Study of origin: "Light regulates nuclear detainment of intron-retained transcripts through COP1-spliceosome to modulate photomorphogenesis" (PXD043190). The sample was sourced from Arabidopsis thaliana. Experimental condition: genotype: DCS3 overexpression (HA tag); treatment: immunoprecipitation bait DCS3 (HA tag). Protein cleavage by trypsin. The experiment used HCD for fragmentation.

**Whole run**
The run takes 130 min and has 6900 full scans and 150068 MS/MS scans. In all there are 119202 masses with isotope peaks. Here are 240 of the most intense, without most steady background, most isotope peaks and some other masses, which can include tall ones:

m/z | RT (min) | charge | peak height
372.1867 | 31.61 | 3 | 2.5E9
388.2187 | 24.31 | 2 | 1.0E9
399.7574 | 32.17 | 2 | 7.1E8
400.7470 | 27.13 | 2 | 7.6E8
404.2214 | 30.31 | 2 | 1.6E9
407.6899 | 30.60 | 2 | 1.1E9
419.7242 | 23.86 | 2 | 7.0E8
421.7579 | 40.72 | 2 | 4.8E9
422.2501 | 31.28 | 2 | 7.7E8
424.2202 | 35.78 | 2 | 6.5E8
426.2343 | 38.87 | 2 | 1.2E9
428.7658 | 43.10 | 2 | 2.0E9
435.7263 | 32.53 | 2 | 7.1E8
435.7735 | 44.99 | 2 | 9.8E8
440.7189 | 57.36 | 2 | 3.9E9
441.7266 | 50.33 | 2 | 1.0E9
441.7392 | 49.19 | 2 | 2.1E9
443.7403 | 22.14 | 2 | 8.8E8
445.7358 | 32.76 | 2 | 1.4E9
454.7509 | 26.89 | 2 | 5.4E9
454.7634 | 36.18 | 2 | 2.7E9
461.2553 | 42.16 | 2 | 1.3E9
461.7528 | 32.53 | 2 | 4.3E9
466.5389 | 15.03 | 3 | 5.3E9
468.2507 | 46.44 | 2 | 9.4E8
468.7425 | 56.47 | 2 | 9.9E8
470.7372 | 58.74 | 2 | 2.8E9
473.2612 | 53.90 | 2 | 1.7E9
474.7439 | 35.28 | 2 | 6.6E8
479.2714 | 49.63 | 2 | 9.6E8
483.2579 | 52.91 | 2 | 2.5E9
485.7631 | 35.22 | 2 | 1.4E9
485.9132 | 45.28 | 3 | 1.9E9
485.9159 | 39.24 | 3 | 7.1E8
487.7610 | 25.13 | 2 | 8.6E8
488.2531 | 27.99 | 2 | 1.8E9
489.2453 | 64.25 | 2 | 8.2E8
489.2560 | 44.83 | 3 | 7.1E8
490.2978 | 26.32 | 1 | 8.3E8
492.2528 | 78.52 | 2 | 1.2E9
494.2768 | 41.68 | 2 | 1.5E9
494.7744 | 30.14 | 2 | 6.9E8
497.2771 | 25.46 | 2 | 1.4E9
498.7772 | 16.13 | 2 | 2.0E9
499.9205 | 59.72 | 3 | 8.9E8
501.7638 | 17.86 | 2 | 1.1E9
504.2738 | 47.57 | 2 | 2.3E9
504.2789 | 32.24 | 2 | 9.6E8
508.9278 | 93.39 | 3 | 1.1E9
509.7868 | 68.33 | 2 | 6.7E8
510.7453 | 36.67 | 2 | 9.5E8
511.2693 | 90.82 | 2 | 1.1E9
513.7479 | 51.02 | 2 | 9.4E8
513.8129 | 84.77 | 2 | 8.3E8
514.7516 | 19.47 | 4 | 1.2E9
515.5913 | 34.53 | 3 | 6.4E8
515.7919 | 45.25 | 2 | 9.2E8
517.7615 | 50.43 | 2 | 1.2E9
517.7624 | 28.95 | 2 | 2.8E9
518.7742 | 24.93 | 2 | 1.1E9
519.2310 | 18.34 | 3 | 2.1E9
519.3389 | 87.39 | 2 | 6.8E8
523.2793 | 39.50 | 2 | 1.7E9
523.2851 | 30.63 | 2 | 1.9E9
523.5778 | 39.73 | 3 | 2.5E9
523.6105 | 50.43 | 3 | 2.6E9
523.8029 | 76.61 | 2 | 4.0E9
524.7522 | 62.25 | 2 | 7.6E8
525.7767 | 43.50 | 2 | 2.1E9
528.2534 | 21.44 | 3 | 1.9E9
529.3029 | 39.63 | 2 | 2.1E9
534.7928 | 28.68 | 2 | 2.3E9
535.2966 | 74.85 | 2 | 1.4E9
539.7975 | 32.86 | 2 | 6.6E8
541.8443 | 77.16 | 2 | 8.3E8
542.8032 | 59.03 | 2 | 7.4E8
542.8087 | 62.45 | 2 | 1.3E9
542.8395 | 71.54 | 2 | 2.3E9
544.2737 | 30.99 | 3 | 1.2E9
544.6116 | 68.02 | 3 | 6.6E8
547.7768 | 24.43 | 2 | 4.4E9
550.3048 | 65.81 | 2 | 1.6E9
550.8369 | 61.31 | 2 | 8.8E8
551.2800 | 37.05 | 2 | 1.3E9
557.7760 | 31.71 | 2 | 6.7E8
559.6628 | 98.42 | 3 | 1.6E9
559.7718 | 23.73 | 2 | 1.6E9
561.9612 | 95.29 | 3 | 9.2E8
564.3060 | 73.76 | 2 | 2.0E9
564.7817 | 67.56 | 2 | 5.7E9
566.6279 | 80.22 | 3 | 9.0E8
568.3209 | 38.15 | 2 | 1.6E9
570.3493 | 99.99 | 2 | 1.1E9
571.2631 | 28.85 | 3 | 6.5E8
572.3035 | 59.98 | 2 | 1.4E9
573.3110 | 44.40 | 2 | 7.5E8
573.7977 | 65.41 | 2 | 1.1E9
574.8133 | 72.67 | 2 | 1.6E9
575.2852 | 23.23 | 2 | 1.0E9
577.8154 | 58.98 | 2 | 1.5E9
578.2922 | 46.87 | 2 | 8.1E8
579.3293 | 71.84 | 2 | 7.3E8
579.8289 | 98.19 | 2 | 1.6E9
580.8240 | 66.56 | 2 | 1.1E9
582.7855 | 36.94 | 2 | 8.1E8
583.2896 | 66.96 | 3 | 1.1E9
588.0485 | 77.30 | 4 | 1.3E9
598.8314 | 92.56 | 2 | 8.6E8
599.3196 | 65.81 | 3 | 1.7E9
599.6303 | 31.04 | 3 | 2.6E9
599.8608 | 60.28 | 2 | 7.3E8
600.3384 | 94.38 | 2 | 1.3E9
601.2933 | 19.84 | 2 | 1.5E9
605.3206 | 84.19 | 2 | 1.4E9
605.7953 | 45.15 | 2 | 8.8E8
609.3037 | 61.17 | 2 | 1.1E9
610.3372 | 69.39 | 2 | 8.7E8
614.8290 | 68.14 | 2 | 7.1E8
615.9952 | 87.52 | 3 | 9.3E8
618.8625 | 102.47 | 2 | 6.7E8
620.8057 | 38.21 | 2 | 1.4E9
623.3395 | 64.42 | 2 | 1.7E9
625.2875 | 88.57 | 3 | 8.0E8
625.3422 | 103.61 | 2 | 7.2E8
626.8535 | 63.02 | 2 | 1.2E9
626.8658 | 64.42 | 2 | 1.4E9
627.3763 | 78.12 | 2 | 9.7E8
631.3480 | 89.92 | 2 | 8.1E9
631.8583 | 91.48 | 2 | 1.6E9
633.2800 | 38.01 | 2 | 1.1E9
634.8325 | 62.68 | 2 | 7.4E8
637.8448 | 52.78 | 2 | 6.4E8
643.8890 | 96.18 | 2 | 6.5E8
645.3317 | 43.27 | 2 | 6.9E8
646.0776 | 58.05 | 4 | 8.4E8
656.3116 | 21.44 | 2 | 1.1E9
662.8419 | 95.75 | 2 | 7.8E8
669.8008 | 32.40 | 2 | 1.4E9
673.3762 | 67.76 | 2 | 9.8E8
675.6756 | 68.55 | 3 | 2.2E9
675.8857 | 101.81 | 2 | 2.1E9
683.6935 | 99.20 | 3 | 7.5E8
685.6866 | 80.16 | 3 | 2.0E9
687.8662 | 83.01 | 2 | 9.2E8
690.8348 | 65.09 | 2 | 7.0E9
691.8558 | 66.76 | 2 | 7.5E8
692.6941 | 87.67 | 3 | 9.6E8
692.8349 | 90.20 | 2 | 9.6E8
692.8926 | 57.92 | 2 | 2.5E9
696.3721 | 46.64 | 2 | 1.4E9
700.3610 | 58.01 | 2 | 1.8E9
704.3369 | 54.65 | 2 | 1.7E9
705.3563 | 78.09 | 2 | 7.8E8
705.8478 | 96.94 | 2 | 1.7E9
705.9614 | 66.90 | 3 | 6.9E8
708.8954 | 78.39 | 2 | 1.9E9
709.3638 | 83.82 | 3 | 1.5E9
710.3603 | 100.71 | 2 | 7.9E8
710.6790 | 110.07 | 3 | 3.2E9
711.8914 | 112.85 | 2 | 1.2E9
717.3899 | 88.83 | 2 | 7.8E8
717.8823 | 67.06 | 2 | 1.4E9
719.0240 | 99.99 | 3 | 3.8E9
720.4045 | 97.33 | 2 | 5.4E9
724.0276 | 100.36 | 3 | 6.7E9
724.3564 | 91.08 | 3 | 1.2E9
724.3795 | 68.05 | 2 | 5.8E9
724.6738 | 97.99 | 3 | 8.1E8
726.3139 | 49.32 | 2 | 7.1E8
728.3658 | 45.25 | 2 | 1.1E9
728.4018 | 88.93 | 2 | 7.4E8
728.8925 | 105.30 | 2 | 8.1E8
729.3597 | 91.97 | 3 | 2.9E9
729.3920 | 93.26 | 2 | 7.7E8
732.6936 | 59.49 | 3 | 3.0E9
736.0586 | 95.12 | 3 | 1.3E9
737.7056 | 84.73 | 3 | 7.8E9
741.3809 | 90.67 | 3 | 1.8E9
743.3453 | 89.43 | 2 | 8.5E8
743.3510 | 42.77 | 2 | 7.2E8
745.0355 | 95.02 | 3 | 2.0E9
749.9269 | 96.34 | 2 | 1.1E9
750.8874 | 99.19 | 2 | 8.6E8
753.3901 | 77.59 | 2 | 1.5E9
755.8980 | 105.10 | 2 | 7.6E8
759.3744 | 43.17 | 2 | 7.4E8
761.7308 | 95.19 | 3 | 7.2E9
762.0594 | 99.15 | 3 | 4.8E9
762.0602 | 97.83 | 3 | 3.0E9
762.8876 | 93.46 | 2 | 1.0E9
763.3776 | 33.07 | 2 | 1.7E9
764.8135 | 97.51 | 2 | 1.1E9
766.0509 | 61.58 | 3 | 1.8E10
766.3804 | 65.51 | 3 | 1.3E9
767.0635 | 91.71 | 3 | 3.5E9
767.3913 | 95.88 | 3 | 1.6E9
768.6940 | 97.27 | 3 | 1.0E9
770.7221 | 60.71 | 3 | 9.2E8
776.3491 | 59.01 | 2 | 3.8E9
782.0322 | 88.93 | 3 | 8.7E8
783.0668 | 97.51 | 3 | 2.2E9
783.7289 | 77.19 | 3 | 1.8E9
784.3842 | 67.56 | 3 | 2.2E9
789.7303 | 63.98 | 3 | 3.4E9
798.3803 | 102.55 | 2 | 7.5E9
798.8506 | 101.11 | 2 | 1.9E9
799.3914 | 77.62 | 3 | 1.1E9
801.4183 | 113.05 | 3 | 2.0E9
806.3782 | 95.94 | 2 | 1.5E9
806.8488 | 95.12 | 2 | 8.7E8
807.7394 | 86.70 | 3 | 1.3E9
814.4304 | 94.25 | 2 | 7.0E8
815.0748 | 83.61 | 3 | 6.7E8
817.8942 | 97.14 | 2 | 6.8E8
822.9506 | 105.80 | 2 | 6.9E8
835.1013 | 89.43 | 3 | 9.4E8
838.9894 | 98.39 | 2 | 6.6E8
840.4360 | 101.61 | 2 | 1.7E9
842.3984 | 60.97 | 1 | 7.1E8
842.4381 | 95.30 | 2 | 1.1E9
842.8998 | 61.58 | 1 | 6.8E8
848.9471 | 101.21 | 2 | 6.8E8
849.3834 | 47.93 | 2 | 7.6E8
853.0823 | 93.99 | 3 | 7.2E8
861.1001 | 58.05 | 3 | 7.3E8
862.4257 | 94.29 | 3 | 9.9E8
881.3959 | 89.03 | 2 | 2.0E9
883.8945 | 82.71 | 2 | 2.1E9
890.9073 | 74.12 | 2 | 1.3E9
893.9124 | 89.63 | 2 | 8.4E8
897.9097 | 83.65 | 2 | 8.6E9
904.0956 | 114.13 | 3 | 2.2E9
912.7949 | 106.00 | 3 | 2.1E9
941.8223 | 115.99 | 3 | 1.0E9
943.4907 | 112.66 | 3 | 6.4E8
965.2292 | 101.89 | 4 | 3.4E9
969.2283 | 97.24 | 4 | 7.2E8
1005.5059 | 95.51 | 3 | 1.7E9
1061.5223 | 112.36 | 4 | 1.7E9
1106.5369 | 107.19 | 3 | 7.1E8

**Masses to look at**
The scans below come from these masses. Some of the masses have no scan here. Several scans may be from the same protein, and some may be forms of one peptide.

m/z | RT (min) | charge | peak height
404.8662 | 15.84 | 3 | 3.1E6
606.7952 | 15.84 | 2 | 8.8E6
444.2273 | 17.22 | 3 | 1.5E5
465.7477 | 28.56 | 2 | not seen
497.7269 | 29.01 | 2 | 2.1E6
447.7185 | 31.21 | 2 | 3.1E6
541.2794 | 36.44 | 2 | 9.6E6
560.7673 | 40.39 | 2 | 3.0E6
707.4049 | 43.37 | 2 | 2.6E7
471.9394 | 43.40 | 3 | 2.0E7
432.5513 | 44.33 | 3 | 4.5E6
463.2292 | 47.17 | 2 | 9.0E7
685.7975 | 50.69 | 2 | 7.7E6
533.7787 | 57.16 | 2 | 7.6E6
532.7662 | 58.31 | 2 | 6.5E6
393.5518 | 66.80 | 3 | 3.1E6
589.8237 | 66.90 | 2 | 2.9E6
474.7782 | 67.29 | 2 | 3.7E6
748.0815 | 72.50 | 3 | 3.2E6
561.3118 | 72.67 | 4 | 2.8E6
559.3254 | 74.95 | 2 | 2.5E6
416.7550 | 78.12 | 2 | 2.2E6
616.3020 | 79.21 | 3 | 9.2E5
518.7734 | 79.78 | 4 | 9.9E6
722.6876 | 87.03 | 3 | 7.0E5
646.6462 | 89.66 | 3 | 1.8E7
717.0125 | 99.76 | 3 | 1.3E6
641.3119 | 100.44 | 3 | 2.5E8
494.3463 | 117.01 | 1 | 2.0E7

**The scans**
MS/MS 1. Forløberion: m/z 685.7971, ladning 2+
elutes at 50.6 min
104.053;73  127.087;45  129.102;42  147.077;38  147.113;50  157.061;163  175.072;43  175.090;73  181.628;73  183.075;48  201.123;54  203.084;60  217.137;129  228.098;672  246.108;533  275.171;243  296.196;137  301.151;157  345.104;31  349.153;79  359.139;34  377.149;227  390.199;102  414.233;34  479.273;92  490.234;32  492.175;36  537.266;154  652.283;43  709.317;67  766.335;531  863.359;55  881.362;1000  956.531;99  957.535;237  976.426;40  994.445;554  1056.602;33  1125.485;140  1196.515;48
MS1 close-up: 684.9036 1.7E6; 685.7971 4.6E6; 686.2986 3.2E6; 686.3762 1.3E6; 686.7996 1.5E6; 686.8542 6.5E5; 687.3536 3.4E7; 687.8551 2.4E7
Peptide matches:
1. SSAMIDGGDFDGAK | 99%
Matched peaks: [(147.11, "y1"), (275.17, "y3"), (390.20, "y4"), (537.27, "y5"), (709.32, "y7"), (766.34, "y8"), (881.36, "y9"), (994.45, "y10"), (1125.49, "y11"), (1196.52, "y12"), (175.07, "b2"), (246.11, "b3"), (377.15, "b4"), (490.23, "b5"), (129.10, "y1-H2O"), (201.12, "y2-NH3"), (863.36, "y9-H2O"), (976.43, "y10-H2O"), (157.06, "b2-H2O"), (228.10, "b3-H2O"), (359.14, "b4-H2O"), (147.08, "a2"), (349.15, "a4"), (175.09, "int(AM-CO)"), (203.08, "int(AM)"), (345.10, "int(DGGD)"), (104.05, "M immonium")]

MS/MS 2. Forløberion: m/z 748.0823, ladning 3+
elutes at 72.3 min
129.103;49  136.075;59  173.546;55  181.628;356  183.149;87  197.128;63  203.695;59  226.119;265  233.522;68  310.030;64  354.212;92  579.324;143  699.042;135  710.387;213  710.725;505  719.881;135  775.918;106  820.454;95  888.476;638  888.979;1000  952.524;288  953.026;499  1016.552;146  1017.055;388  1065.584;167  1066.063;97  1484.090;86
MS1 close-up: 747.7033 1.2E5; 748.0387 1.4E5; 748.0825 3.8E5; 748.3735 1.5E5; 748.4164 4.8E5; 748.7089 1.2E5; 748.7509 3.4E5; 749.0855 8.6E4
Peptide matches:
1. IPQKPVRPVDEYGALIYAGR | 90%
Matched peaks: [(579.32, "y5"), (888.48, "y16^2"), (952.52, "y17^2"), (1016.55, "y18^2"), (710.39, "y19^3"), (775.92, "b14^2"), (183.15, "a2"), (354.21, "int(PQK)"), (136.08, "Y immonium"), (710.73, "y19^3 isotope"), (888.98, "y16^2 isotope"), (953.03, "y17^2 isotope")]

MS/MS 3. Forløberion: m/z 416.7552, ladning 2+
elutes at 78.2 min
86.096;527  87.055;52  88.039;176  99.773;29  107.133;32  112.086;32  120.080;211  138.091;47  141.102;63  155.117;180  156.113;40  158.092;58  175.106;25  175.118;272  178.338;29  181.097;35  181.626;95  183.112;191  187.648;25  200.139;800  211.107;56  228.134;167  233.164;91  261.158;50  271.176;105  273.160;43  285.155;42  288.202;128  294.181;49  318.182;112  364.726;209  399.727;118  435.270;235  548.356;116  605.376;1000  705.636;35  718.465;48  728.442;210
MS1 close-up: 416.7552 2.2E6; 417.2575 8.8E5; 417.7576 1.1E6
Peptide matches:
1. NLGLFLR | 99%
Matched peaks: [(175.12, "y1"), (288.20, "y2"), (435.27, "y3"), (548.36, "y4"), (605.38, "y5"), (718.47, "y6"), (228.13, "b2"), (285.16, "b3"), (158.09, "y1-NH3"), (271.18, "y2-NH3"), (211.11, "b2-NH3"), (87.06, "a1"), (200.14, "a2"), (233.16, "int(LF-CO)"), (261.16, "int(LF)"), (318.18, "int(GLF)"), (86.10, "L/I immonium"), (112.09, "R-NH3 immonium"), (120.08, "F immonium")]

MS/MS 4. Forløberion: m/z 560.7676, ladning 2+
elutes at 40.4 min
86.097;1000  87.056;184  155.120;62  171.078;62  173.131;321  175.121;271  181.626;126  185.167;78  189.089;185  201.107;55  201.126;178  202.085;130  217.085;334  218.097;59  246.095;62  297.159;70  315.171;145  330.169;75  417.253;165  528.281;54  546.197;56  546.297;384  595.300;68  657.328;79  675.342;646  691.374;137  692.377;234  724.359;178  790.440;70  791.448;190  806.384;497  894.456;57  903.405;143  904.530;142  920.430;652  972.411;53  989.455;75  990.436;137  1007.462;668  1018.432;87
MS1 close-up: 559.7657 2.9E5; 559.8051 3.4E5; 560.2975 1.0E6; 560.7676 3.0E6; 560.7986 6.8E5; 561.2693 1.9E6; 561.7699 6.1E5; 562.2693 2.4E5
Peptide matches:
1. LSNMEELER | 99%
Matched peaks: [(175.12, "y1"), (417.25, "y3"), (546.30, "y4"), (675.34, "y5"), (806.38, "y6"), (920.43, "y7"), (1007.46, "y8"), (201.13, "b2"), (315.17, "b3"), (528.28, "y4-H2O"), (657.33, "y5-H2O"), (903.41, "y7-NH3"), (989.46, "y8-H2O"), (990.44, "y8-NH3"), (297.16, "b3-H2O"), (173.13, "a2"), (202.09, "int(SN)"), (218.10, "int(NM-CO)"), (246.10, "int(NM)"), (86.10, "L/I immonium"), (87.06, "N immonium")]

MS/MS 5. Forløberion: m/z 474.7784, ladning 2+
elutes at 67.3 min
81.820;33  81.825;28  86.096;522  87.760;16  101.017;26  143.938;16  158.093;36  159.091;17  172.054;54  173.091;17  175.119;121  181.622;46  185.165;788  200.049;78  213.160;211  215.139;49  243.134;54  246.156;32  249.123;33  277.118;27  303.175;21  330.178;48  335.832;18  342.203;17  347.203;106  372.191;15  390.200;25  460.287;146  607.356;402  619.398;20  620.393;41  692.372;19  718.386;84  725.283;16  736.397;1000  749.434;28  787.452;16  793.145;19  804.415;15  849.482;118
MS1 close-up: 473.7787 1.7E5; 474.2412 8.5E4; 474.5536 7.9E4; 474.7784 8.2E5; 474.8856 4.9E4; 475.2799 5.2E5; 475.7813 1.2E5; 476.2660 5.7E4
Peptide matches:
1. VIEFLTAR | 99%
Matched peaks: [(175.12, "y1"), (246.16, "y2"), (347.20, "y3"), (460.29, "y4"), (607.36, "y5"), (736.40, "y6"), (849.48, "y7"), (213.16, "b2"), (342.20, "b3"), (158.09, "y1-NH3"), (330.18, "y3-NH3"), (718.39, "y6-H2O"), (185.17, "a2"), (173.09, "int(TA)"), (215.14, "int(LT)"), (243.13, "int(IE)"), (249.12, "int(EF-CO)"), (277.12, "int(EF)"), (372.19, "int(IEF-H2O)"), (390.20, "int(IEF)"), (86.10, "L/I immonium")]

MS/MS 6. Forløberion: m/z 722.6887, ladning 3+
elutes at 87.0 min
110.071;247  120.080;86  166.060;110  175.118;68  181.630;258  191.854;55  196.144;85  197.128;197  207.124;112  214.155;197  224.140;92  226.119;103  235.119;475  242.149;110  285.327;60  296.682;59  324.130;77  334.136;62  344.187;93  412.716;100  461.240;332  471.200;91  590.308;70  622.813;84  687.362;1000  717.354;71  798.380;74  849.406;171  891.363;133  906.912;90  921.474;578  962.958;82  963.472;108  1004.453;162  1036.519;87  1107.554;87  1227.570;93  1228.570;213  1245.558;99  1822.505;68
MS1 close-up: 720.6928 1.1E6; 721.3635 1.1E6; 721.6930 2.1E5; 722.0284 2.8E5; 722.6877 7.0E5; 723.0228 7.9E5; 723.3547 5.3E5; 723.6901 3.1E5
Peptide matches:
1. QLLDTGFFHADPHPGNMIR | 99%
Matched peaks: [(175.12, "y1"), (590.31, "y5"), (687.36, "y6"), (344.19, "y6^2"), (412.72, "y7^2"), (921.47, "y8"), (461.24, "y8^2"), (1036.52, "y9"), (1107.55, "y10"), (622.81, "y11^2"), (798.38, "y14^2"), (962.96, "y17^2"), (242.15, "b2"), (224.14, "b2-H2O"), (1227.57, "b11-H2O"), (1228.57, "b11-NH3"), (214.16, "a2"), (207.12, "int(PH-CO)"), (235.12, "int(PH)"), (324.13, "int(HAD)"), (471.20, "int(FHAD)"), (110.07, "H immonium"), (120.08, "F immonium")]

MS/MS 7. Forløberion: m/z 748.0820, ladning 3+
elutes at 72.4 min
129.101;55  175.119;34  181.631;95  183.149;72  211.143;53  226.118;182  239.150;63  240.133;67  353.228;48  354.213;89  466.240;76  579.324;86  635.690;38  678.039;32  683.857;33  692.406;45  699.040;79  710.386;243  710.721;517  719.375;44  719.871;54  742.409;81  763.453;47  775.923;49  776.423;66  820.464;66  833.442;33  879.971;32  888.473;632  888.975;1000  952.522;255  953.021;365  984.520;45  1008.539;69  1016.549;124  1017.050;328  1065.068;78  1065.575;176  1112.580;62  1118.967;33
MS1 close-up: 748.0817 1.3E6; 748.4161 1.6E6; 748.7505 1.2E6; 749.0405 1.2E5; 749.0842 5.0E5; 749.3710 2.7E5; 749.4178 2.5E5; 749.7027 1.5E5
Same precursor as scan 2 and at about the same time. Recurring here: scan 2's b14^2, y5, y16^2, y17^2, y18^2 and y19^3.
Peptide matches:
1. IPQKPVRPVDEYGALIYAGR | 99%
Matched peaks: [(175.12, "y1"), (466.24, "y4"), (579.32, "y5"), (692.41, "y6"), (763.45, "y7"), (820.46, "y8"), (1112.58, "y10"), (888.47, "y16^2"), (952.52, "y17^2"), (1016.55, "y18^2"), (678.04, "y18^3"), (1065.07, "y19^2"), (710.39, "y19^3"), (211.14, "b2"), (775.92, "b14^2"), (879.97, "y16-NH3^2"), (183.15, "a2"), (742.41, "precursor-NH3^3"), (353.23, "int(PVR)"), (354.21, "int(PQK)"), (710.72, "y19^3 isotope"), (776.42, "b14^2 isotope"), (888.98, "y16^2 isotope"), (953.02, "y17^2 isotope"), (1065.58, "y19^2 isotope")]

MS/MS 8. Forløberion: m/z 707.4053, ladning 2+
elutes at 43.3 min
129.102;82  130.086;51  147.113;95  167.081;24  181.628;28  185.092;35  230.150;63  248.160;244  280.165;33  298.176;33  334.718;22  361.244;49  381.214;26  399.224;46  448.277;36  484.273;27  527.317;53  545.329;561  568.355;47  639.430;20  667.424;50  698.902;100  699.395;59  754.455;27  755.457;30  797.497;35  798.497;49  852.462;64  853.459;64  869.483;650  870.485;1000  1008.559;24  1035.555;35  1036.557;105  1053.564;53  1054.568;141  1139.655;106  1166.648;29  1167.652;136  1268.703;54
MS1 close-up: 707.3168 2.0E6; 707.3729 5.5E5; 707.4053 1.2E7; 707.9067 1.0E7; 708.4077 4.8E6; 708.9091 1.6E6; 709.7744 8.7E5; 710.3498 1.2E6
Peptide matches:
1. RLAQVVSDPSLTK | 99%
Matched peaks: [(147.11, "y1"), (248.16, "y2"), (361.24, "y3"), (448.28, "y4"), (545.33, "y5"), (568.36, "b5"), (667.42, "b6"), (754.46, "b7"), (869.48, "b8"), (1053.56, "b10"), (1166.65, "b11"), (129.10, "y1-H2O"), (130.09, "y1-NH3"), (230.15, "y2-H2O"), (527.32, "y5-H2O"), (852.46, "b8-NH3"), (1035.56, "b10-H2O"), (639.43, "a6"), (167.08, "int(PS-H2O)"), (185.09, "int(PS)"), (280.17, "int(PSL-H2O)"), (298.18, "int(PSL)"), (399.22, "int(PSLT)"), (853.46, "b8-NH3 isotope")]

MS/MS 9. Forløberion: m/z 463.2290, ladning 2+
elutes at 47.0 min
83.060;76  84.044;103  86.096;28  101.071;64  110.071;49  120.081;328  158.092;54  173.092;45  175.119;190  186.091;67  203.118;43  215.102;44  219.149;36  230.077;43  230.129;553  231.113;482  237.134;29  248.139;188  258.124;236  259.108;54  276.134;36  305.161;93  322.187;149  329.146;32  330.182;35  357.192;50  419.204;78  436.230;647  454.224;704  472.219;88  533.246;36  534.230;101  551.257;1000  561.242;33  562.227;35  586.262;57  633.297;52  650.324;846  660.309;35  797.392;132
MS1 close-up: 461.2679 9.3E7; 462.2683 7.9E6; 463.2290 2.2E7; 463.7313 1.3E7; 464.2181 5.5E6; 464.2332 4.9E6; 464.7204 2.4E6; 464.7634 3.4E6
Peptide matches:
1. QFVDNFR | 99%
Matched peaks: [(175.12, "y1"), (322.19, "y2"), (436.23, "y3"), (551.26, "y4"), (650.32, "y5"), (797.39, "y6"), (276.13, "b2"), (158.09, "y1-NH3"), (305.16, "y2-NH3"), (419.20, "y3-NH3"), (533.25, "y4-H2O"), (534.23, "y4-NH3"), (633.30, "y5-NH3"), (258.12, "b2-H2O"), (259.11, "b2-NH3"), (357.19, "b3-H2O"), (472.22, "b4-H2O"), (586.26, "b5-H2O"), (101.07, "a1"), (248.14, "a2"), (454.22, "precursor-H2O^2"), (215.10, "int(VD)"), (230.08, "int(DN)"), (329.15, "int(VDN)"), (84.04, "Q-NH3 immonium"), (120.08, "F immonium")]

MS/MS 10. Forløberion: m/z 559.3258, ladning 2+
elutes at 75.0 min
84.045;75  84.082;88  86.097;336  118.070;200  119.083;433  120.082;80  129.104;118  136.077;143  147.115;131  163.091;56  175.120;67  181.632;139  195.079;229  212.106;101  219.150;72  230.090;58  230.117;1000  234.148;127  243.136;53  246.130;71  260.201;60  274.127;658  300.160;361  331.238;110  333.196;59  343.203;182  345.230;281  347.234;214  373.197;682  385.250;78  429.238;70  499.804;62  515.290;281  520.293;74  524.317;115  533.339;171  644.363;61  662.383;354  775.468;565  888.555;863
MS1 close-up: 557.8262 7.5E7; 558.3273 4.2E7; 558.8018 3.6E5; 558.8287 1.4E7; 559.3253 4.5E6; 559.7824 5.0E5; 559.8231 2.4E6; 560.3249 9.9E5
Peptide matches:
1. TQLLESVLSK | 99%
Matched peaks: [(147.12, "y1"), (234.15, "y2"), (347.23, "y3"), (533.34, "y5"), (662.38, "y6"), (775.47, "y7"), (888.56, "y8"), (230.12, "b2"), (343.20, "b3"), (129.10, "y1-H2O"), (499.80, "y9-H2O^2"), (212.11, "b2-H2O"), (243.14, "int(LE)"), (429.24, "int(LESV)"), (84.05, "E-H2O immonium"), (84.08, "K-NH3 immonium"), (86.10, "L/I immonium")]

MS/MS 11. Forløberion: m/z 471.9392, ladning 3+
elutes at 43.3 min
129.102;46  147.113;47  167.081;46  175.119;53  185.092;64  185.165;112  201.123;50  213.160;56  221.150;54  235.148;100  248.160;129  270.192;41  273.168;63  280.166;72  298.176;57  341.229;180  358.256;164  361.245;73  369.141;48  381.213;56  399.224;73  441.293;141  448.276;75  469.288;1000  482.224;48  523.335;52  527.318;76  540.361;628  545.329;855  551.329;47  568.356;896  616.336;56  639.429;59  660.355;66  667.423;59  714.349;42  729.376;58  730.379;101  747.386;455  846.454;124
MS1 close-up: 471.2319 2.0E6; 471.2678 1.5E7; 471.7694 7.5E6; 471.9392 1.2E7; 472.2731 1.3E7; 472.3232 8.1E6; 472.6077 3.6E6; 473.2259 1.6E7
The same neutral mass as scan 8, at another charge and at about the same time. Recurring here: that scan's b5, b6, y1, y2, y3, y4 and y5.
Peptide matches:
1. RLAQVVSDPSLTK | 99%
Matched peaks: [(147.11, "y1"), (248.16, "y2"), (361.25, "y3"), (448.28, "y4"), (545.33, "y5"), (273.17, "y5^2"), (660.36, "y6"), (747.39, "y7"), (846.45, "y8"), (270.19, "b2"), (341.23, "b3"), (469.29, "b4"), (235.15, "b4^2"), (568.36, "b5"), (667.42, "b6"), (129.10, "y1-H2O"), (527.32, "y5-H2O"), (729.38, "y7-H2O"), (551.33, "b5-NH3"), (441.29, "a4"), (540.36, "a5"), (639.43, "a6"), (167.08, "int(PS-H2O)"), (185.09, "int(PS)"), (201.12, "int(SL)"), (280.17, "int(PSL-H2O)"), (298.18, "int(PSL)"), (399.22, "int(PSLT)")]

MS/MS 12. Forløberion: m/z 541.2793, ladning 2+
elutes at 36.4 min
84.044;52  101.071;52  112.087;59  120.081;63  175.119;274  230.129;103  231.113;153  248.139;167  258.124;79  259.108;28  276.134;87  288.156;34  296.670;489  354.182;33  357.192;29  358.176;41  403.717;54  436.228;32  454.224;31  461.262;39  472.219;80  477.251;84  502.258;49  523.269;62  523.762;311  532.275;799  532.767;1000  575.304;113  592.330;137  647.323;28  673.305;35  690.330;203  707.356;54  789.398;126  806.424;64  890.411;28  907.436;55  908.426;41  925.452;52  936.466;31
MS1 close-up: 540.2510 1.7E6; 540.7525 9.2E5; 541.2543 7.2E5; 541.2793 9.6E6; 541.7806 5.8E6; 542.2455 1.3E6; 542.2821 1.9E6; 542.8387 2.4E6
Relative to scan 9, this peptide measures about 156.10 Da heavier. The peaks in common include that scan's b2 and y1. Moved by the same mass: scan 9's y3 to 592.33 (y4 here), y4 to 707.36 (y5 here), y5 to 806.42 (y6 here).
Peptide matches:
1. QFVDNFRR | 99%
Matched peaks: [(175.12, "y1"), (592.33, "y4"), (296.67, "y4^2"), (707.36, "y5"), (354.18, "y5^2"), (806.42, "y6"), (403.72, "y6^2"), (477.25, "y7^2"), (276.13, "b2"), (907.44, "b7"), (454.22, "b7^2"), (461.26, "y3-NH3"), (575.30, "y4-NH3"), (288.16, "y4-NH3^2"), (690.33, "y5-NH3"), (789.40, "y6-NH3"), (936.47, "y7-NH3"), (258.12, "b2-H2O"), (259.11, "b2-NH3"), (357.19, "b3-H2O"), (358.18, "b3-NH3"), (472.22, "b4-H2O"), (890.41, "b7-NH3"), (101.07, "a1"), (248.14, "a2"), (532.28, "precursor-H2O^2"), (532.77, "precursor-NH3^2"), (84.04, "Q-NH3 immonium"), (112.09, "R-NH3 immonium"), (120.08, "F immonium")]

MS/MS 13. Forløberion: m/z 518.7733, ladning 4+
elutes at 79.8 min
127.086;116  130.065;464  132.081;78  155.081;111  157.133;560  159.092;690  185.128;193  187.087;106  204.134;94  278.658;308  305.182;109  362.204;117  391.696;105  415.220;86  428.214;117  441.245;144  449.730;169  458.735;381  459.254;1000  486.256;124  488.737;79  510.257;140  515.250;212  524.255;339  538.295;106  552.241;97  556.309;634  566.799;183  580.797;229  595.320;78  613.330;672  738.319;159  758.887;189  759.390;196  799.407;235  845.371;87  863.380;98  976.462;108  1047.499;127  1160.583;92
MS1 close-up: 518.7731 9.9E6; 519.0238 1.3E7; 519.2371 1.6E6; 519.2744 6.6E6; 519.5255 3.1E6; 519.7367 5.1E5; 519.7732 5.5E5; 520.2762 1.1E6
Peptide matches:
1. AHQAPFRN(+0.98)ILFYGPPGTGK | 75%
2. AHQ(+0.98)APFRNILFYGPPGTGK | 10%
3. something else | 15%
Matched peaks under the best match: [(204.13, "y2"), (305.18, "y3"), (362.20, "y4"), (459.25, "y5"), (556.31, "y6"), (278.66, "y6^2"), (613.33, "y7"), (758.89, "b13^2"), (441.25, "y5-H2O"), (538.30, "y6-H2O"), (595.32, "y7-H2O"), (510.26, "b9-NH3^2"), (566.80, "b10-NH3^2"), (127.09, "int(GP-CO)"), (155.08, "int(GP)"), (759.39, "b13^2 isotope")]

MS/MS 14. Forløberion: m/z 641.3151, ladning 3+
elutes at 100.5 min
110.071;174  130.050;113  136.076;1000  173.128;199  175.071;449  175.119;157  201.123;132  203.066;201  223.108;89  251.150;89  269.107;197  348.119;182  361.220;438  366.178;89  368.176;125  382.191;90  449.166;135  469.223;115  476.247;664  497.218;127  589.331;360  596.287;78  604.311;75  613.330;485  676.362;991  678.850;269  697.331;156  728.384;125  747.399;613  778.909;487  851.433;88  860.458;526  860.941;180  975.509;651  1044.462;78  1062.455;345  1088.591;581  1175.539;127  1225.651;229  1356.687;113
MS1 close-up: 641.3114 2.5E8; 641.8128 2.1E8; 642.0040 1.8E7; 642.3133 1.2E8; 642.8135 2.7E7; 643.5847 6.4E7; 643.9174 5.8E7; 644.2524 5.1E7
Peptide matches:
1. DSYTVMHLDLASLDSVR | 99%
Matched peaks: [(175.12, "y1"), (361.22, "y3"), (476.25, "y4"), (589.33, "y5"), (676.36, "y6"), (747.40, "y7"), (975.51, "y9"), (1088.59, "y10"), (1225.65, "y11"), (613.33, "y11^2"), (1356.69, "y12"), (678.85, "y12^2"), (728.38, "y13^2"), (778.91, "y14^2"), (203.07, "b2"), (1062.46, "b9"), (1175.54, "b10"), (851.43, "y15-H2O^2"), (348.12, "b3-H2O"), (449.17, "b4-H2O"), (175.07, "a2"), (173.13, "int(TV-CO)"), (201.12, "int(TV)"), (251.15, "int(HL)"), (269.11, "int(MH)"), (366.18, "int(HLD)"), (368.18, "int(VMH)"), (382.19, "int(MHL)"), (469.22, "int(TVMH)"), (497.22, "int(MHLD)"), (110.07, "H immonium"), (136.08, "Y immonium")]

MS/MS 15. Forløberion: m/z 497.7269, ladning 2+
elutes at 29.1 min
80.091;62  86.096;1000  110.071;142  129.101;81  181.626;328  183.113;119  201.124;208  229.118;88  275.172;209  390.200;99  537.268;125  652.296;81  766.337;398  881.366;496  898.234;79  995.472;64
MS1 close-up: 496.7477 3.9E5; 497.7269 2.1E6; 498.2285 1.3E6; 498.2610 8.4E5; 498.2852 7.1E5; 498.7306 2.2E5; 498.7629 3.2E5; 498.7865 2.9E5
Relative to scan 1, this peptide measures about 376.14 Da lighter. The peaks in common include scan 1's y3, y4, y5, y8 and y9.
Peptide matches:
1. IDGGDFDGAK | 99%
Matched peaks: [(275.17, "y3"), (390.20, "y4"), (537.27, "y5"), (652.30, "y6"), (766.34, "y8"), (881.37, "y9"), (229.12, "b2"), (129.10, "y1-H2O"), (201.12, "a2"), (86.10, "L/I immonium")]

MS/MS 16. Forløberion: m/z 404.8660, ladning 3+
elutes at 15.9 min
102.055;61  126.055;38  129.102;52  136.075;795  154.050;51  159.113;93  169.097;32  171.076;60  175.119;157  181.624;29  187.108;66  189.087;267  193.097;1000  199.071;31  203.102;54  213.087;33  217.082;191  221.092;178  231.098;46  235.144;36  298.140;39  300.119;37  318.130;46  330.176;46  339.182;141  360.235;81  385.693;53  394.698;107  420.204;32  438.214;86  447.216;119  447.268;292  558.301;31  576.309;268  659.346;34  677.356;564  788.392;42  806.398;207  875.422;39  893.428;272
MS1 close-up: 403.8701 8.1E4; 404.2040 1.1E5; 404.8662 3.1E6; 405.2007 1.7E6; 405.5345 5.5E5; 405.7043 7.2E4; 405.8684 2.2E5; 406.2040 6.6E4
Peptide matches:
1. GYVSETESGKR | 99%
Matched peaks: [(175.12, "y1"), (360.24, "y3"), (447.27, "y4"), (576.31, "y5"), (677.36, "y6"), (339.18, "y6^2"), (806.40, "y7"), (893.43, "y8"), (447.22, "y8^2"), (221.09, "b2"), (558.30, "y5-H2O"), (659.35, "y6-H2O"), (330.18, "y6-H2O^2"), (788.39, "y7-H2O"), (394.70, "y7-H2O^2"), (875.42, "y8-H2O"), (438.21, "y8-H2O^2"), (193.10, "a2"), (159.11, "int(VS-CO)"), (169.10, "int(VS-H2O)"), (187.11, "int(VS)"), (189.09, "int(SE-CO)"), (199.07, "int(SE-H2O)"), (203.10, "int(ET-CO)"), (213.09, "int(ET-H2O)"), (217.08, "int(SE)"), (231.10, "int(ET)"), (300.12, "int(SET-H2O)"), (318.13, "int(SET)"), (102.06, "E immonium"), (136.08, "Y immonium")]

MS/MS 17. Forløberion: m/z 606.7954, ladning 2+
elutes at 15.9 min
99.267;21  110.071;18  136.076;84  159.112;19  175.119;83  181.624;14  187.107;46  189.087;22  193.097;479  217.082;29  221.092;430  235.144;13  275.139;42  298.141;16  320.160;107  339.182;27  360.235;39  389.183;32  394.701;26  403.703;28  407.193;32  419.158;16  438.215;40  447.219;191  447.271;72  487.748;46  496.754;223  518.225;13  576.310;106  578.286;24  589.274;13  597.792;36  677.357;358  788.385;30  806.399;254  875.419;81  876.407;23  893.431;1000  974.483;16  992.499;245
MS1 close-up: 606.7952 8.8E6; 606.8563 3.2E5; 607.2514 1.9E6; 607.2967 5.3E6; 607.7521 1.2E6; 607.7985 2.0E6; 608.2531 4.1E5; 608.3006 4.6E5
Same neutral mass as scan 16, at another charge and at about the same time. Shared peaks include that scan's y3, y4, y5, y6, y6^2, y7, y8 and y8^2.
Peptide matches:
1. GYVSETESGKR | 99%
Matched peaks: [(175.12, "y1"), (360.24, "y3"), (447.27, "y4"), (576.31, "y5"), (677.36, "y6"), (339.18, "y6^2"), (806.40, "y7"), (403.70, "y7^2"), (893.43, "y8"), (447.22, "y8^2"), (992.50, "y9"), (496.75, "y9^2"), (578.29, "y10^2"), (221.09, "b2"), (320.16, "b3"), (407.19, "b4"), (788.39, "y7-H2O"), (394.70, "y7-H2O^2"), (875.42, "y8-H2O"), (876.41, "y8-NH3"), (438.22, "y8-H2O^2"), (974.48, "y9-H2O"), (487.75, "y9-H2O^2"), (389.18, "b4-H2O"), (518.23, "b5-H2O"), (193.10, "a2"), (597.79, "precursor-H2O^2"), (159.11, "int(VS-CO)"), (187.11, "int(VS)"), (189.09, "int(SE-CO)"), (217.08, "int(SE)"), (136.08, "Y immonium")]

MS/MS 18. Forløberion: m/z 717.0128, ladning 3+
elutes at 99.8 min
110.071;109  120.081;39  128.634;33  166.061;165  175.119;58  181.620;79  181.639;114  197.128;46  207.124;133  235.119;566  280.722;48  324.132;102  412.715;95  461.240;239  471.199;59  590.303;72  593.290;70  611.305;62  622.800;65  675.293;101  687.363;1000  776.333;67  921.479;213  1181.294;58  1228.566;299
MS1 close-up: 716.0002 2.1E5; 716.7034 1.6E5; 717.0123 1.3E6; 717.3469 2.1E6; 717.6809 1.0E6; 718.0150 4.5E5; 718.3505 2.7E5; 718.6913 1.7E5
Compared with scan 6, the neutral mass is about 17.03 Da lighter. Shared peaks include that scan's y1, y5, y6, y7^2, y8, y8^2 and y11^2.
Peptide matches:
1. (-17.03)-QLLDTGFFHADPHPGNMIR | 90%
Matched peaks: [(175.12, "y1"), (590.30, "y5"), (687.36, "y6"), (412.72, "y7^2"), (921.48, "y8"), (461.24, "y8^2"), (622.80, "y11^2"), (611.31, "b6"), (1228.57, "b11"), (593.29, "b6-H2O"), (197.13, "a2"), (207.12, "int(PH-CO)"), (235.12, "int(PH)"), (324.13, "int(HAD)"), (471.20, "int(FHAD)"), (110.07, "H immonium"), (120.08, "F immonium")]

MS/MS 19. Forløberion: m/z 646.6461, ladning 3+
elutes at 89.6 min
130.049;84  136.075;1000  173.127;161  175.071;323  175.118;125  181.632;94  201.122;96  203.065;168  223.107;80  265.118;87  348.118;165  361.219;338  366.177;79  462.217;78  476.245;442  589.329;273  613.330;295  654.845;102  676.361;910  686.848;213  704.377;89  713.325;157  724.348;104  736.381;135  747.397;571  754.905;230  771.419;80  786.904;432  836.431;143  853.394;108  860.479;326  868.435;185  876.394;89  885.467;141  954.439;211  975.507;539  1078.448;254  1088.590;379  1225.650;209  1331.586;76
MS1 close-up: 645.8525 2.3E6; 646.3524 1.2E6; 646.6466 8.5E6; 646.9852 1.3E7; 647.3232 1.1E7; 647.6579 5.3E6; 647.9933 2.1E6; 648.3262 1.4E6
Relative to scan 14, the neutral mass is about 15.99 Da heavier. Recurring here: scan 14's y4, y5, y6, y7, y9, y10, y11 and y11^2. Shifted by that mass, divided by the ion's charge: that scan's b9 to 1078.45, y12^2 to 686.85, y13^2 to 736.38, y14^2 to 786.90.
Peptide matches:
1. DSYTVM(+15.99)HLDLASLDSVR | 99%
Matched peaks: [(175.12, "y1"), (361.22, "y3"), (476.25, "y4"), (589.33, "y5"), (676.36, "y6"), (747.40, "y7"), (860.48, "y8"), (975.51, "y9"), (1088.59, "y10"), (1225.65, "y11"), (613.33, "y11^2"), (686.85, "y12^2"), (736.38, "y13^2"), (786.90, "y14^2"), (868.44, "y15^2"), (203.07, "b2"), (1078.45, "b9"), (654.85, "y12-CH4SO^2"), (704.38, "y13-CH4SO^2"), (754.91, "y14-CH4SO^2"), (836.43, "y15-CH4SO^2"), (348.12, "b3-H2O"), (1331.59, "b12-H2O"), (175.07, "a2"), (173.13, "int(TV-CO)"), (201.12, "int(TV)"), (265.12, "int(YT)"), (366.18, "int(HLD)"), (136.08, "Y immonium")]

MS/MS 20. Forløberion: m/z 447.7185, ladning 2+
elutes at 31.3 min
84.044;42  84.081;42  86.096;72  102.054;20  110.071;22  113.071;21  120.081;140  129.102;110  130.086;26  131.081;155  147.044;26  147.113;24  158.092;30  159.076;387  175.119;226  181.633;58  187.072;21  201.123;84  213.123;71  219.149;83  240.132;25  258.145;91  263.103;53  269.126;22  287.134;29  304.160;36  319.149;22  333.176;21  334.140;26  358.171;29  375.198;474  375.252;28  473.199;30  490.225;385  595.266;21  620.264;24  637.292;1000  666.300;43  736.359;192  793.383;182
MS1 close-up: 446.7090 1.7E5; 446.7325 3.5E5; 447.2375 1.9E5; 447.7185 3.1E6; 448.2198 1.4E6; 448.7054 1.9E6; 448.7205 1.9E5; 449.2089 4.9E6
Peptide matches:
1. TGVFDAER | 99%
Matched peaks: [(175.12, "y1"), (304.16, "y2"), (375.20, "y3"), (490.23, "y4"), (637.29, "y5"), (319.15, "y5^2"), (736.36, "y6"), (793.38, "y7"), (159.08, "b2"), (258.15, "b3"), (158.09, "y1-NH3"), (287.13, "y2-NH3"), (358.17, "y3-NH3"), (473.20, "y4-NH3"), (620.26, "y5-NH3"), (240.13, "b3-H2O"), (131.08, "a2"), (187.07, "int(DA)"), (263.10, "int(FD)"), (334.14, "int(FDA)"), (84.04, "E-H2O immonium"), (102.05, "E immonium"), (120.08, "F immonium")]

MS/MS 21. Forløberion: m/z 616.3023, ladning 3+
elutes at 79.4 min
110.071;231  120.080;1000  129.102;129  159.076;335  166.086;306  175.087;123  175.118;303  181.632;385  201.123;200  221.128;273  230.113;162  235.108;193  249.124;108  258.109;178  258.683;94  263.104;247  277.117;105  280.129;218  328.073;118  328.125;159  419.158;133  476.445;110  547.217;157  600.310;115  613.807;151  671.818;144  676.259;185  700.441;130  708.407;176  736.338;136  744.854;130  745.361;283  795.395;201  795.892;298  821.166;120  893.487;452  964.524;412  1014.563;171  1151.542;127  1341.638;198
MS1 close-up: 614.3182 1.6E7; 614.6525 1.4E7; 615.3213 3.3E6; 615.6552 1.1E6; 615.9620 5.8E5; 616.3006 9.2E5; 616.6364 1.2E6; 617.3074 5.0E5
Peptide matches:
1. TGVTFDDFAGQEYIKR | 99%
Matched peaks: [(175.12, "y1"), (708.41, "y5"), (893.49, "y7"), (964.52, "y8"), (613.81, "y10^2"), (1341.64, "y11"), (744.85, "y12^2"), (795.40, "y13^2"), (159.08, "b2"), (736.34, "y12-NH3^2"), (201.12, "int(VT)"), (221.13, "int(TF-CO)"), (230.11, "int(QE-CO)"), (235.11, "int(FD-CO)"), (249.12, "int(TF)"), (258.11, "int(QE)"), (263.10, "int(FD)"), (120.08, "F immonium"), (795.89, "y13^2 isotope")]

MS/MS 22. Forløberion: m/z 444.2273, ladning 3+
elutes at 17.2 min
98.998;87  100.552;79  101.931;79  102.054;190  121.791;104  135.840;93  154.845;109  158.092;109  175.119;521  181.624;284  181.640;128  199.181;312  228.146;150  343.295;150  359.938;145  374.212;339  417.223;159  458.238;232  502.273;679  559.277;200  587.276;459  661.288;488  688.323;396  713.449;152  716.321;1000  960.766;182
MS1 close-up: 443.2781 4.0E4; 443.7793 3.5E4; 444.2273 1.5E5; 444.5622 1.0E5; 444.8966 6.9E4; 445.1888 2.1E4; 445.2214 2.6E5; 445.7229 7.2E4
Peptide matches:
1. RATEEEIQAQR | 99%
Matched peaks: [(175.12, "y1"), (374.21, "y3"), (502.27, "y4"), (228.15, "b2"), (458.24, "b4"), (587.28, "b5"), (716.32, "b6"), (158.09, "y1-NH3"), (688.32, "a6"), (102.05, "E immonium")]

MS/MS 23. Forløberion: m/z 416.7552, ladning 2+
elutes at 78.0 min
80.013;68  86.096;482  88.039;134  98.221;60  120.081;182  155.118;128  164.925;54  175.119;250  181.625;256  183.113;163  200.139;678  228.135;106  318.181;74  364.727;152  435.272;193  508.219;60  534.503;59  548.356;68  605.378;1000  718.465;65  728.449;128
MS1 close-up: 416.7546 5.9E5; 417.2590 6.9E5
The same precursor as scan 3 and at about the same time. The peaks in common include that scan's b2, y1, y3, y4, y5 and y6.
Peptide matches:
1. NLGLFLR | 98%
Matched peaks: [(175.12, "y1"), (435.27, "y3"), (548.36, "y4"), (605.38, "y5"), (718.47, "y6"), (228.14, "b2"), (200.14, "a2"), (318.18, "int(GLF)"), (86.10, "L/I immonium"), (120.08, "F immonium")]

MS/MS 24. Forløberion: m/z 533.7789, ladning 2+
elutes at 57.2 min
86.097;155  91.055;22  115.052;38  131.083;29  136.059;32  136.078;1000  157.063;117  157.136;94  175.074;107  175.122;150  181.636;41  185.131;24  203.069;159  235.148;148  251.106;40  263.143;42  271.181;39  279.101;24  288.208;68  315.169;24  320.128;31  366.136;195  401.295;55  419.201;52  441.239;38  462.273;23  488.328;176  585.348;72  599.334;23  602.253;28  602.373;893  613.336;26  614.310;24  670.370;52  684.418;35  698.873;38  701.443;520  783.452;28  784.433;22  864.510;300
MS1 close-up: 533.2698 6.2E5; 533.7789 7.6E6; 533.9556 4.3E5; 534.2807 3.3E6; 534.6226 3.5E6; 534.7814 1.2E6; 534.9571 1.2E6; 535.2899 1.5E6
Peptide matches:
1. SDYVNSIIR | 99%
Matched peaks: [(175.12, "y1"), (288.21, "y2"), (401.30, "y3"), (488.33, "y4"), (602.37, "y5"), (701.44, "y6"), (864.51, "y7"), (203.07, "b2"), (366.14, "b3"), (271.18, "y2-NH3"), (585.35, "y5-NH3"), (684.42, "y6-NH3"), (175.07, "a2"), (235.15, "int(YV-CO)"), (251.11, "int(DY-CO)"), (263.14, "int(YV)"), (279.10, "int(DY)"), (86.10, "L/I immonium"), (136.08, "Y immonium")]

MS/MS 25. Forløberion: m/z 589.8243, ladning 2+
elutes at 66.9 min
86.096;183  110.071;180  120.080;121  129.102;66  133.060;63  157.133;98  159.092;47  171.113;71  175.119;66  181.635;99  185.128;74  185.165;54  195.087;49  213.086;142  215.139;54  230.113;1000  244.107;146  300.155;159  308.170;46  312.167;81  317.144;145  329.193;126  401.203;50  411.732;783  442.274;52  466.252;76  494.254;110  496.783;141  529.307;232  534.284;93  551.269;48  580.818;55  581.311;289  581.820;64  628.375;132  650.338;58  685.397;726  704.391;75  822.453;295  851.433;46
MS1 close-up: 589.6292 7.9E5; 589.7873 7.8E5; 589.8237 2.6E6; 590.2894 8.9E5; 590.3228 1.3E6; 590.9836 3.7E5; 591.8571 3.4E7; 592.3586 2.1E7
Peptide matches:
1. WGIHGVSLPGR | 99%
Matched peaks: [(175.12, "y1"), (329.19, "y3"), (442.27, "y4"), (529.31, "y5"), (628.38, "y6"), (685.40, "y7"), (822.45, "y8"), (411.73, "y8^2"), (496.78, "y10^2"), (244.11, "b2"), (494.25, "b4"), (551.27, "b5"), (650.34, "b6"), (312.17, "y3-NH3"), (466.25, "a4"), (580.82, "precursor-H2O^2"), (581.31, "precursor-NH3^2"), (171.11, "int(GI)"), (195.09, "int(HG)"), (308.17, "int(GIH)"), (86.10, "L/I immonium"), (110.07, "H immonium"), (159.09, "W immonium")]

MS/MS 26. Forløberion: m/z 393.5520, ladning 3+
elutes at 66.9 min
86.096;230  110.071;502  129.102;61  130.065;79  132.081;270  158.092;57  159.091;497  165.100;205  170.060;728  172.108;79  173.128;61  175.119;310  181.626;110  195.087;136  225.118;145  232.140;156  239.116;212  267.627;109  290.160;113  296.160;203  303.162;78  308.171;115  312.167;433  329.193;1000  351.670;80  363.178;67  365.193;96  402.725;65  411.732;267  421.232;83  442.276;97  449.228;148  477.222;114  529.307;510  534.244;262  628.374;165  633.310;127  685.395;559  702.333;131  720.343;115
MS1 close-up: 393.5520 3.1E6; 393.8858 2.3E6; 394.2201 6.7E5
Same neutral mass as scan 25, at another charge and at about the same time. Recurring here: scan 25's y1, y3, y4, y5, y6, y7 and y8^2.
Peptide matches:
1. WGIHGVSLPGR | 99%
Matched peaks: [(175.12, "y1"), (232.14, "y2"), (329.19, "y3"), (165.10, "y3^2"), (442.28, "y4"), (529.31, "y5"), (628.37, "y6"), (685.40, "y7"), (411.73, "y8^2"), (158.09, "y1-NH3"), (312.17, "y3-NH3"), (402.73, "y8-H2O^2"), (195.09, "int(HG)"), (308.17, "int(GIH)"), (365.19, "int(GIHG)"), (86.10, "L/I immonium"), (110.07, "H immonium"), (159.09, "W immonium")]

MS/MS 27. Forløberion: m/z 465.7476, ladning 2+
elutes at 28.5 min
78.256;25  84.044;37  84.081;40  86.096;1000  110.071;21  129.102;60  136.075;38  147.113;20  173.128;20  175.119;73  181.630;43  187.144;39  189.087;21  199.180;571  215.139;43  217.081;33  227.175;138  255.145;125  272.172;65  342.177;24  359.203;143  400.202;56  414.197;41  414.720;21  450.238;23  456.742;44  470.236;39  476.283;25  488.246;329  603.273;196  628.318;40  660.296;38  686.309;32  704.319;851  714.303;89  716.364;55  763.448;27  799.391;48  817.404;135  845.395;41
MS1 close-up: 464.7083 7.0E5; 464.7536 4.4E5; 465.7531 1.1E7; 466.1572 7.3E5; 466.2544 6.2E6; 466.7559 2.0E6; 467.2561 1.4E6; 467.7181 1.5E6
Peptide matches:
1. LLTDESPR | 99%
Matched peaks: [(175.12, "y1"), (272.17, "y2"), (359.20, "y3"), (488.25, "y4"), (603.27, "y5"), (704.32, "y6"), (817.40, "y7"), (227.18, "b2"), (255.15, "y2-NH3"), (342.18, "y3-NH3"), (470.24, "y4-H2O"), (686.31, "y6-H2O"), (799.39, "y7-H2O"), (400.20, "y7-H2O^2"), (199.18, "a2"), (456.74, "precursor-H2O^2"), (187.14, "int(LT-CO)"), (189.09, "int(TD-CO)"), (215.14, "int(LT)"), (217.08, "int(TD)"), (84.04, "E-H2O immonium"), (86.10, "L/I immonium")]

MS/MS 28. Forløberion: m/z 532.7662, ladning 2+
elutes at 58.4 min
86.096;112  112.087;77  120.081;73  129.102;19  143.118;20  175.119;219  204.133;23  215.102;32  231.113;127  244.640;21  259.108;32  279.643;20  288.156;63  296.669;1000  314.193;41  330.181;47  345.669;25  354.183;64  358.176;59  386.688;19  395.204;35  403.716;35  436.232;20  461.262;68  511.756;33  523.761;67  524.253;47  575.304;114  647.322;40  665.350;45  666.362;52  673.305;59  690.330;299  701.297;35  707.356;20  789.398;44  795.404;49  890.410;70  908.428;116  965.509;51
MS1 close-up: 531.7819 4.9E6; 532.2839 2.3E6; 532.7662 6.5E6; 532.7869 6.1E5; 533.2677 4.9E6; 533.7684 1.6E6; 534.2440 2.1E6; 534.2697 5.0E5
Compared with scan 12, this peptide measures about 17.03 Da lighter. Shared peaks include that scan's y1, y4^2, y5, y5^2 and y6^2. Moved by the same mass: scan 12's b2 to 259.11, b7 to 890.41.
Peptide matches:
1. (-17.03)-QFVDNFRR | 98%
Matched peaks: [(175.12, "y1"), (296.67, "y4^2"), (707.36, "y5"), (354.18, "y5^2"), (403.72, "y6^2"), (259.11, "b2"), (358.18, "b3"), (890.41, "b7"), (314.19, "y2-NH3"), (461.26, "y3-NH3"), (575.30, "y4-NH3"), (288.16, "y4-NH3^2"), (690.33, "y5-NH3"), (345.67, "y5-NH3^2"), (789.40, "y6-NH3"), (395.20, "y6-NH3^2"), (231.11, "a2"), (330.18, "a3"), (523.76, "precursor-H2O^2"), (524.25, "precursor-NH3^2"), (215.10, "int(VD)"), (112.09, "R-NH3 immonium"), (120.08, "F immonium")]

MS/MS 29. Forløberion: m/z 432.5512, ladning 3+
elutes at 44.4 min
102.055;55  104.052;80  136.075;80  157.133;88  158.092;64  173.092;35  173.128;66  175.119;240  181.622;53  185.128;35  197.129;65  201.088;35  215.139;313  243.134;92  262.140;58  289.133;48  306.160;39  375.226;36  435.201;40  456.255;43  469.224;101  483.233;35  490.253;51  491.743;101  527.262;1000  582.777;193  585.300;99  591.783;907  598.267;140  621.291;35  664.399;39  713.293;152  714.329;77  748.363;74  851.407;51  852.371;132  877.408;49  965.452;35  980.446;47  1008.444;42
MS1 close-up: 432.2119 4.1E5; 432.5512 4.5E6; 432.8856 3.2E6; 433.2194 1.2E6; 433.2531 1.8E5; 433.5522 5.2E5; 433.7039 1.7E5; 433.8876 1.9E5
Peptide matches:
1. LEALRDEYMR | 99%
Matched peaks: [(175.12, "y1"), (306.16, "y2"), (469.22, "y3"), (598.27, "y4"), (713.29, "y5"), (435.20, "y6^2"), (491.74, "y7^2"), (527.26, "y8^2"), (591.78, "y9^2"), (243.13, "b2"), (158.09, "y1-NH3"), (289.13, "y2-NH3"), (852.37, "y6-NH3"), (965.45, "y7-NH3"), (483.23, "y7-NH3^2"), (582.78, "y9-H2O^2"), (215.14, "a2"), (157.13, "int(AL-CO)"), (173.09, "int(EA-CO)"), (185.13, "int(AL)"), (201.09, "int(EA)"), (456.26, "int(ALRD)"), (102.06, "E immonium"), (104.05, "M immonium"), (136.08, "Y immonium")]

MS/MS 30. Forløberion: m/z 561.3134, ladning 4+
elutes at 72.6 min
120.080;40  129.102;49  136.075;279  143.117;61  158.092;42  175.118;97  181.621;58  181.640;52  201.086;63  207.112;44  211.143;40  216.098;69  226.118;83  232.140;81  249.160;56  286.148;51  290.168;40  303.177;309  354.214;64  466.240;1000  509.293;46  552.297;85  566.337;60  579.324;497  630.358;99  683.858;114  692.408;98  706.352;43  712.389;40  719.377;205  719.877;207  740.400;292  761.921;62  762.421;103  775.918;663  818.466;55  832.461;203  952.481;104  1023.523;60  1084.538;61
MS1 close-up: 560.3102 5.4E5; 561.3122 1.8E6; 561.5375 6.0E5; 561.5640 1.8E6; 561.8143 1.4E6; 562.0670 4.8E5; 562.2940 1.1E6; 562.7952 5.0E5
The same neutral mass as scan 7, at another charge and at about the same time. Shared peaks include scan 7's b2, b14^2, y1, y4, y5 and y6.
Peptide matches:
1. IPQKPVRPVDEYGALIYAGR | 90%
Matched peaks: [(175.12, "y1"), (232.14, "y2"), (303.18, "y3"), (466.24, "y4"), (579.32, "y5"), (290.17, "y5^2"), (692.41, "y6"), (211.14, "b2"), (630.36, "b11^2"), (740.40, "b13^2"), (775.92, "b14^2"), (832.46, "b15^2"), (158.09, "y1-NH3"), (286.15, "y3-NH3"), (226.12, "int(PQ)"), (354.21, "int(PQK)"), (136.08, "Y immonium")]

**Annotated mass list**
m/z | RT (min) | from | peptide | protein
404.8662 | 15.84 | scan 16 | GYVSETESGKR | PORB
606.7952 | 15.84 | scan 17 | GYVSETESGKR | PORB
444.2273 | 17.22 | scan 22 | RATEEEIQAQR | hypothetical protein (A0A7G2F8C9)
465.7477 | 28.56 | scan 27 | LLTDESPR | Protein kinase domain-containing protein (A0A384KHA5)
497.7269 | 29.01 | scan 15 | IDGGDFDGAK | PORB
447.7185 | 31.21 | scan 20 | TGVFDAER | Protein kinase domain-containing protein (A0A384KHA5)
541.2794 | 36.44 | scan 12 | QFVDNFRR | PORB (or a close relative)
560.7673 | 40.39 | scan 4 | LSNMEELER | FTSHI4
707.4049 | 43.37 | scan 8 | RLAQVVSDPSLTK | PORB
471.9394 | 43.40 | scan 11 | RLAQVVSDPSLTK | PORB
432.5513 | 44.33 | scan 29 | LEALRDEYMR | FTSHI4
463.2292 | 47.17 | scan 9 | QFVDNFR | PORB (or a close relative)
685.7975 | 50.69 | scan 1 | SSAMIDGGDFDGAK | PORB
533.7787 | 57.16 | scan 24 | SDYVNSIIR | FTSHI4
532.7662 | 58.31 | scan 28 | (-17.03)-QFVDNFRR | PORB (or a close relative)
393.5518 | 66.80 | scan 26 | WGIHGVSLPGR | FTSHI4
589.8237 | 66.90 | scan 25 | WGIHGVSLPGR | FTSHI4
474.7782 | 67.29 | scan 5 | VIEFLTAR | Protein kinase domain-containing protein (A0A384KHA5)
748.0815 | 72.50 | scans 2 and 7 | IPQKPVRPVDEYGALIYAGR | FTSHI4
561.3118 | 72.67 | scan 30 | IPQKPVRPVDEYGALIYAGR | FTSHI4
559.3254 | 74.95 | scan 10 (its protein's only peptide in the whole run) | TQLLESVLSK | hypothetical protein (A0A7G2E3Q4) (rests on one peptide)
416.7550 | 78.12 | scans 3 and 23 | NLGLFLR | Protein kinase domain-containing protein (A0A384KHA5)
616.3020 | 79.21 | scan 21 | TGVTFDDFAGQEYIKR | FTSHI4
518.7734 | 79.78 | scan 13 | AHQAPFRN(+0.98)ILFYGPPGTGK (site uncertain) | hypothetical protein (A0A7G2F8C9)
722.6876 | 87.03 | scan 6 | QLLDTGFFHADPHPGNMIR | Protein kinase domain-containing protein (A0A384KHA5)
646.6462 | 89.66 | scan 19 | DSYTVM(+15.99)HLDLASLDSVR | PORB (or a close relative)
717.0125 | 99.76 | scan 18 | (-17.03)-QLLDTGFFHADPHPGNMIR | Protein kinase domain-containing protein (A0A384KHA5)
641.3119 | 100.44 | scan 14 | DSYTVMHLDLASLDSVR | PORB (or a close relative)
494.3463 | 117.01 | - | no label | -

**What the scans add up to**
- Scans 1, 8, 9, 11, 12, 14, 15, 16, 17, 19 and 28: 7 peptides of Protochlorophyllide reductase B, chloroplastic (PORB, P21218). These scans cover residues 138-162, 261-274 and 337-359 of its 401 residues. 3 of the peptides could also come from a close relative.
- Scans 2, 4, 7, 21, 24, 25, 26, 29 and 30: 6 peptides of Probable inactive ATP-dependent zinc metalloprotease FTSHI 4, chloroplastic (FTSHI4, F4KF14). These scans cover residues 100-108, 311-326, 633-641, 704-713 and 758-788 of its 855 residues.
- Scans 3, 5, 6, 18, 20, 23 and 27: 5 peptides of Protein kinase domain-containing protein (At3g24190, A0A384KHA5). These scans cover residues 309-315, 409-427, 565-572, 585-592 and 733-740 of its 793 residues.
- Scans 13 and 22: 2 peptides of hypothetical protein (AT9943_LOCUS19349, A0A7G2F8C9). These scans cover residues 215-225 and 401-419 of its 652 residues.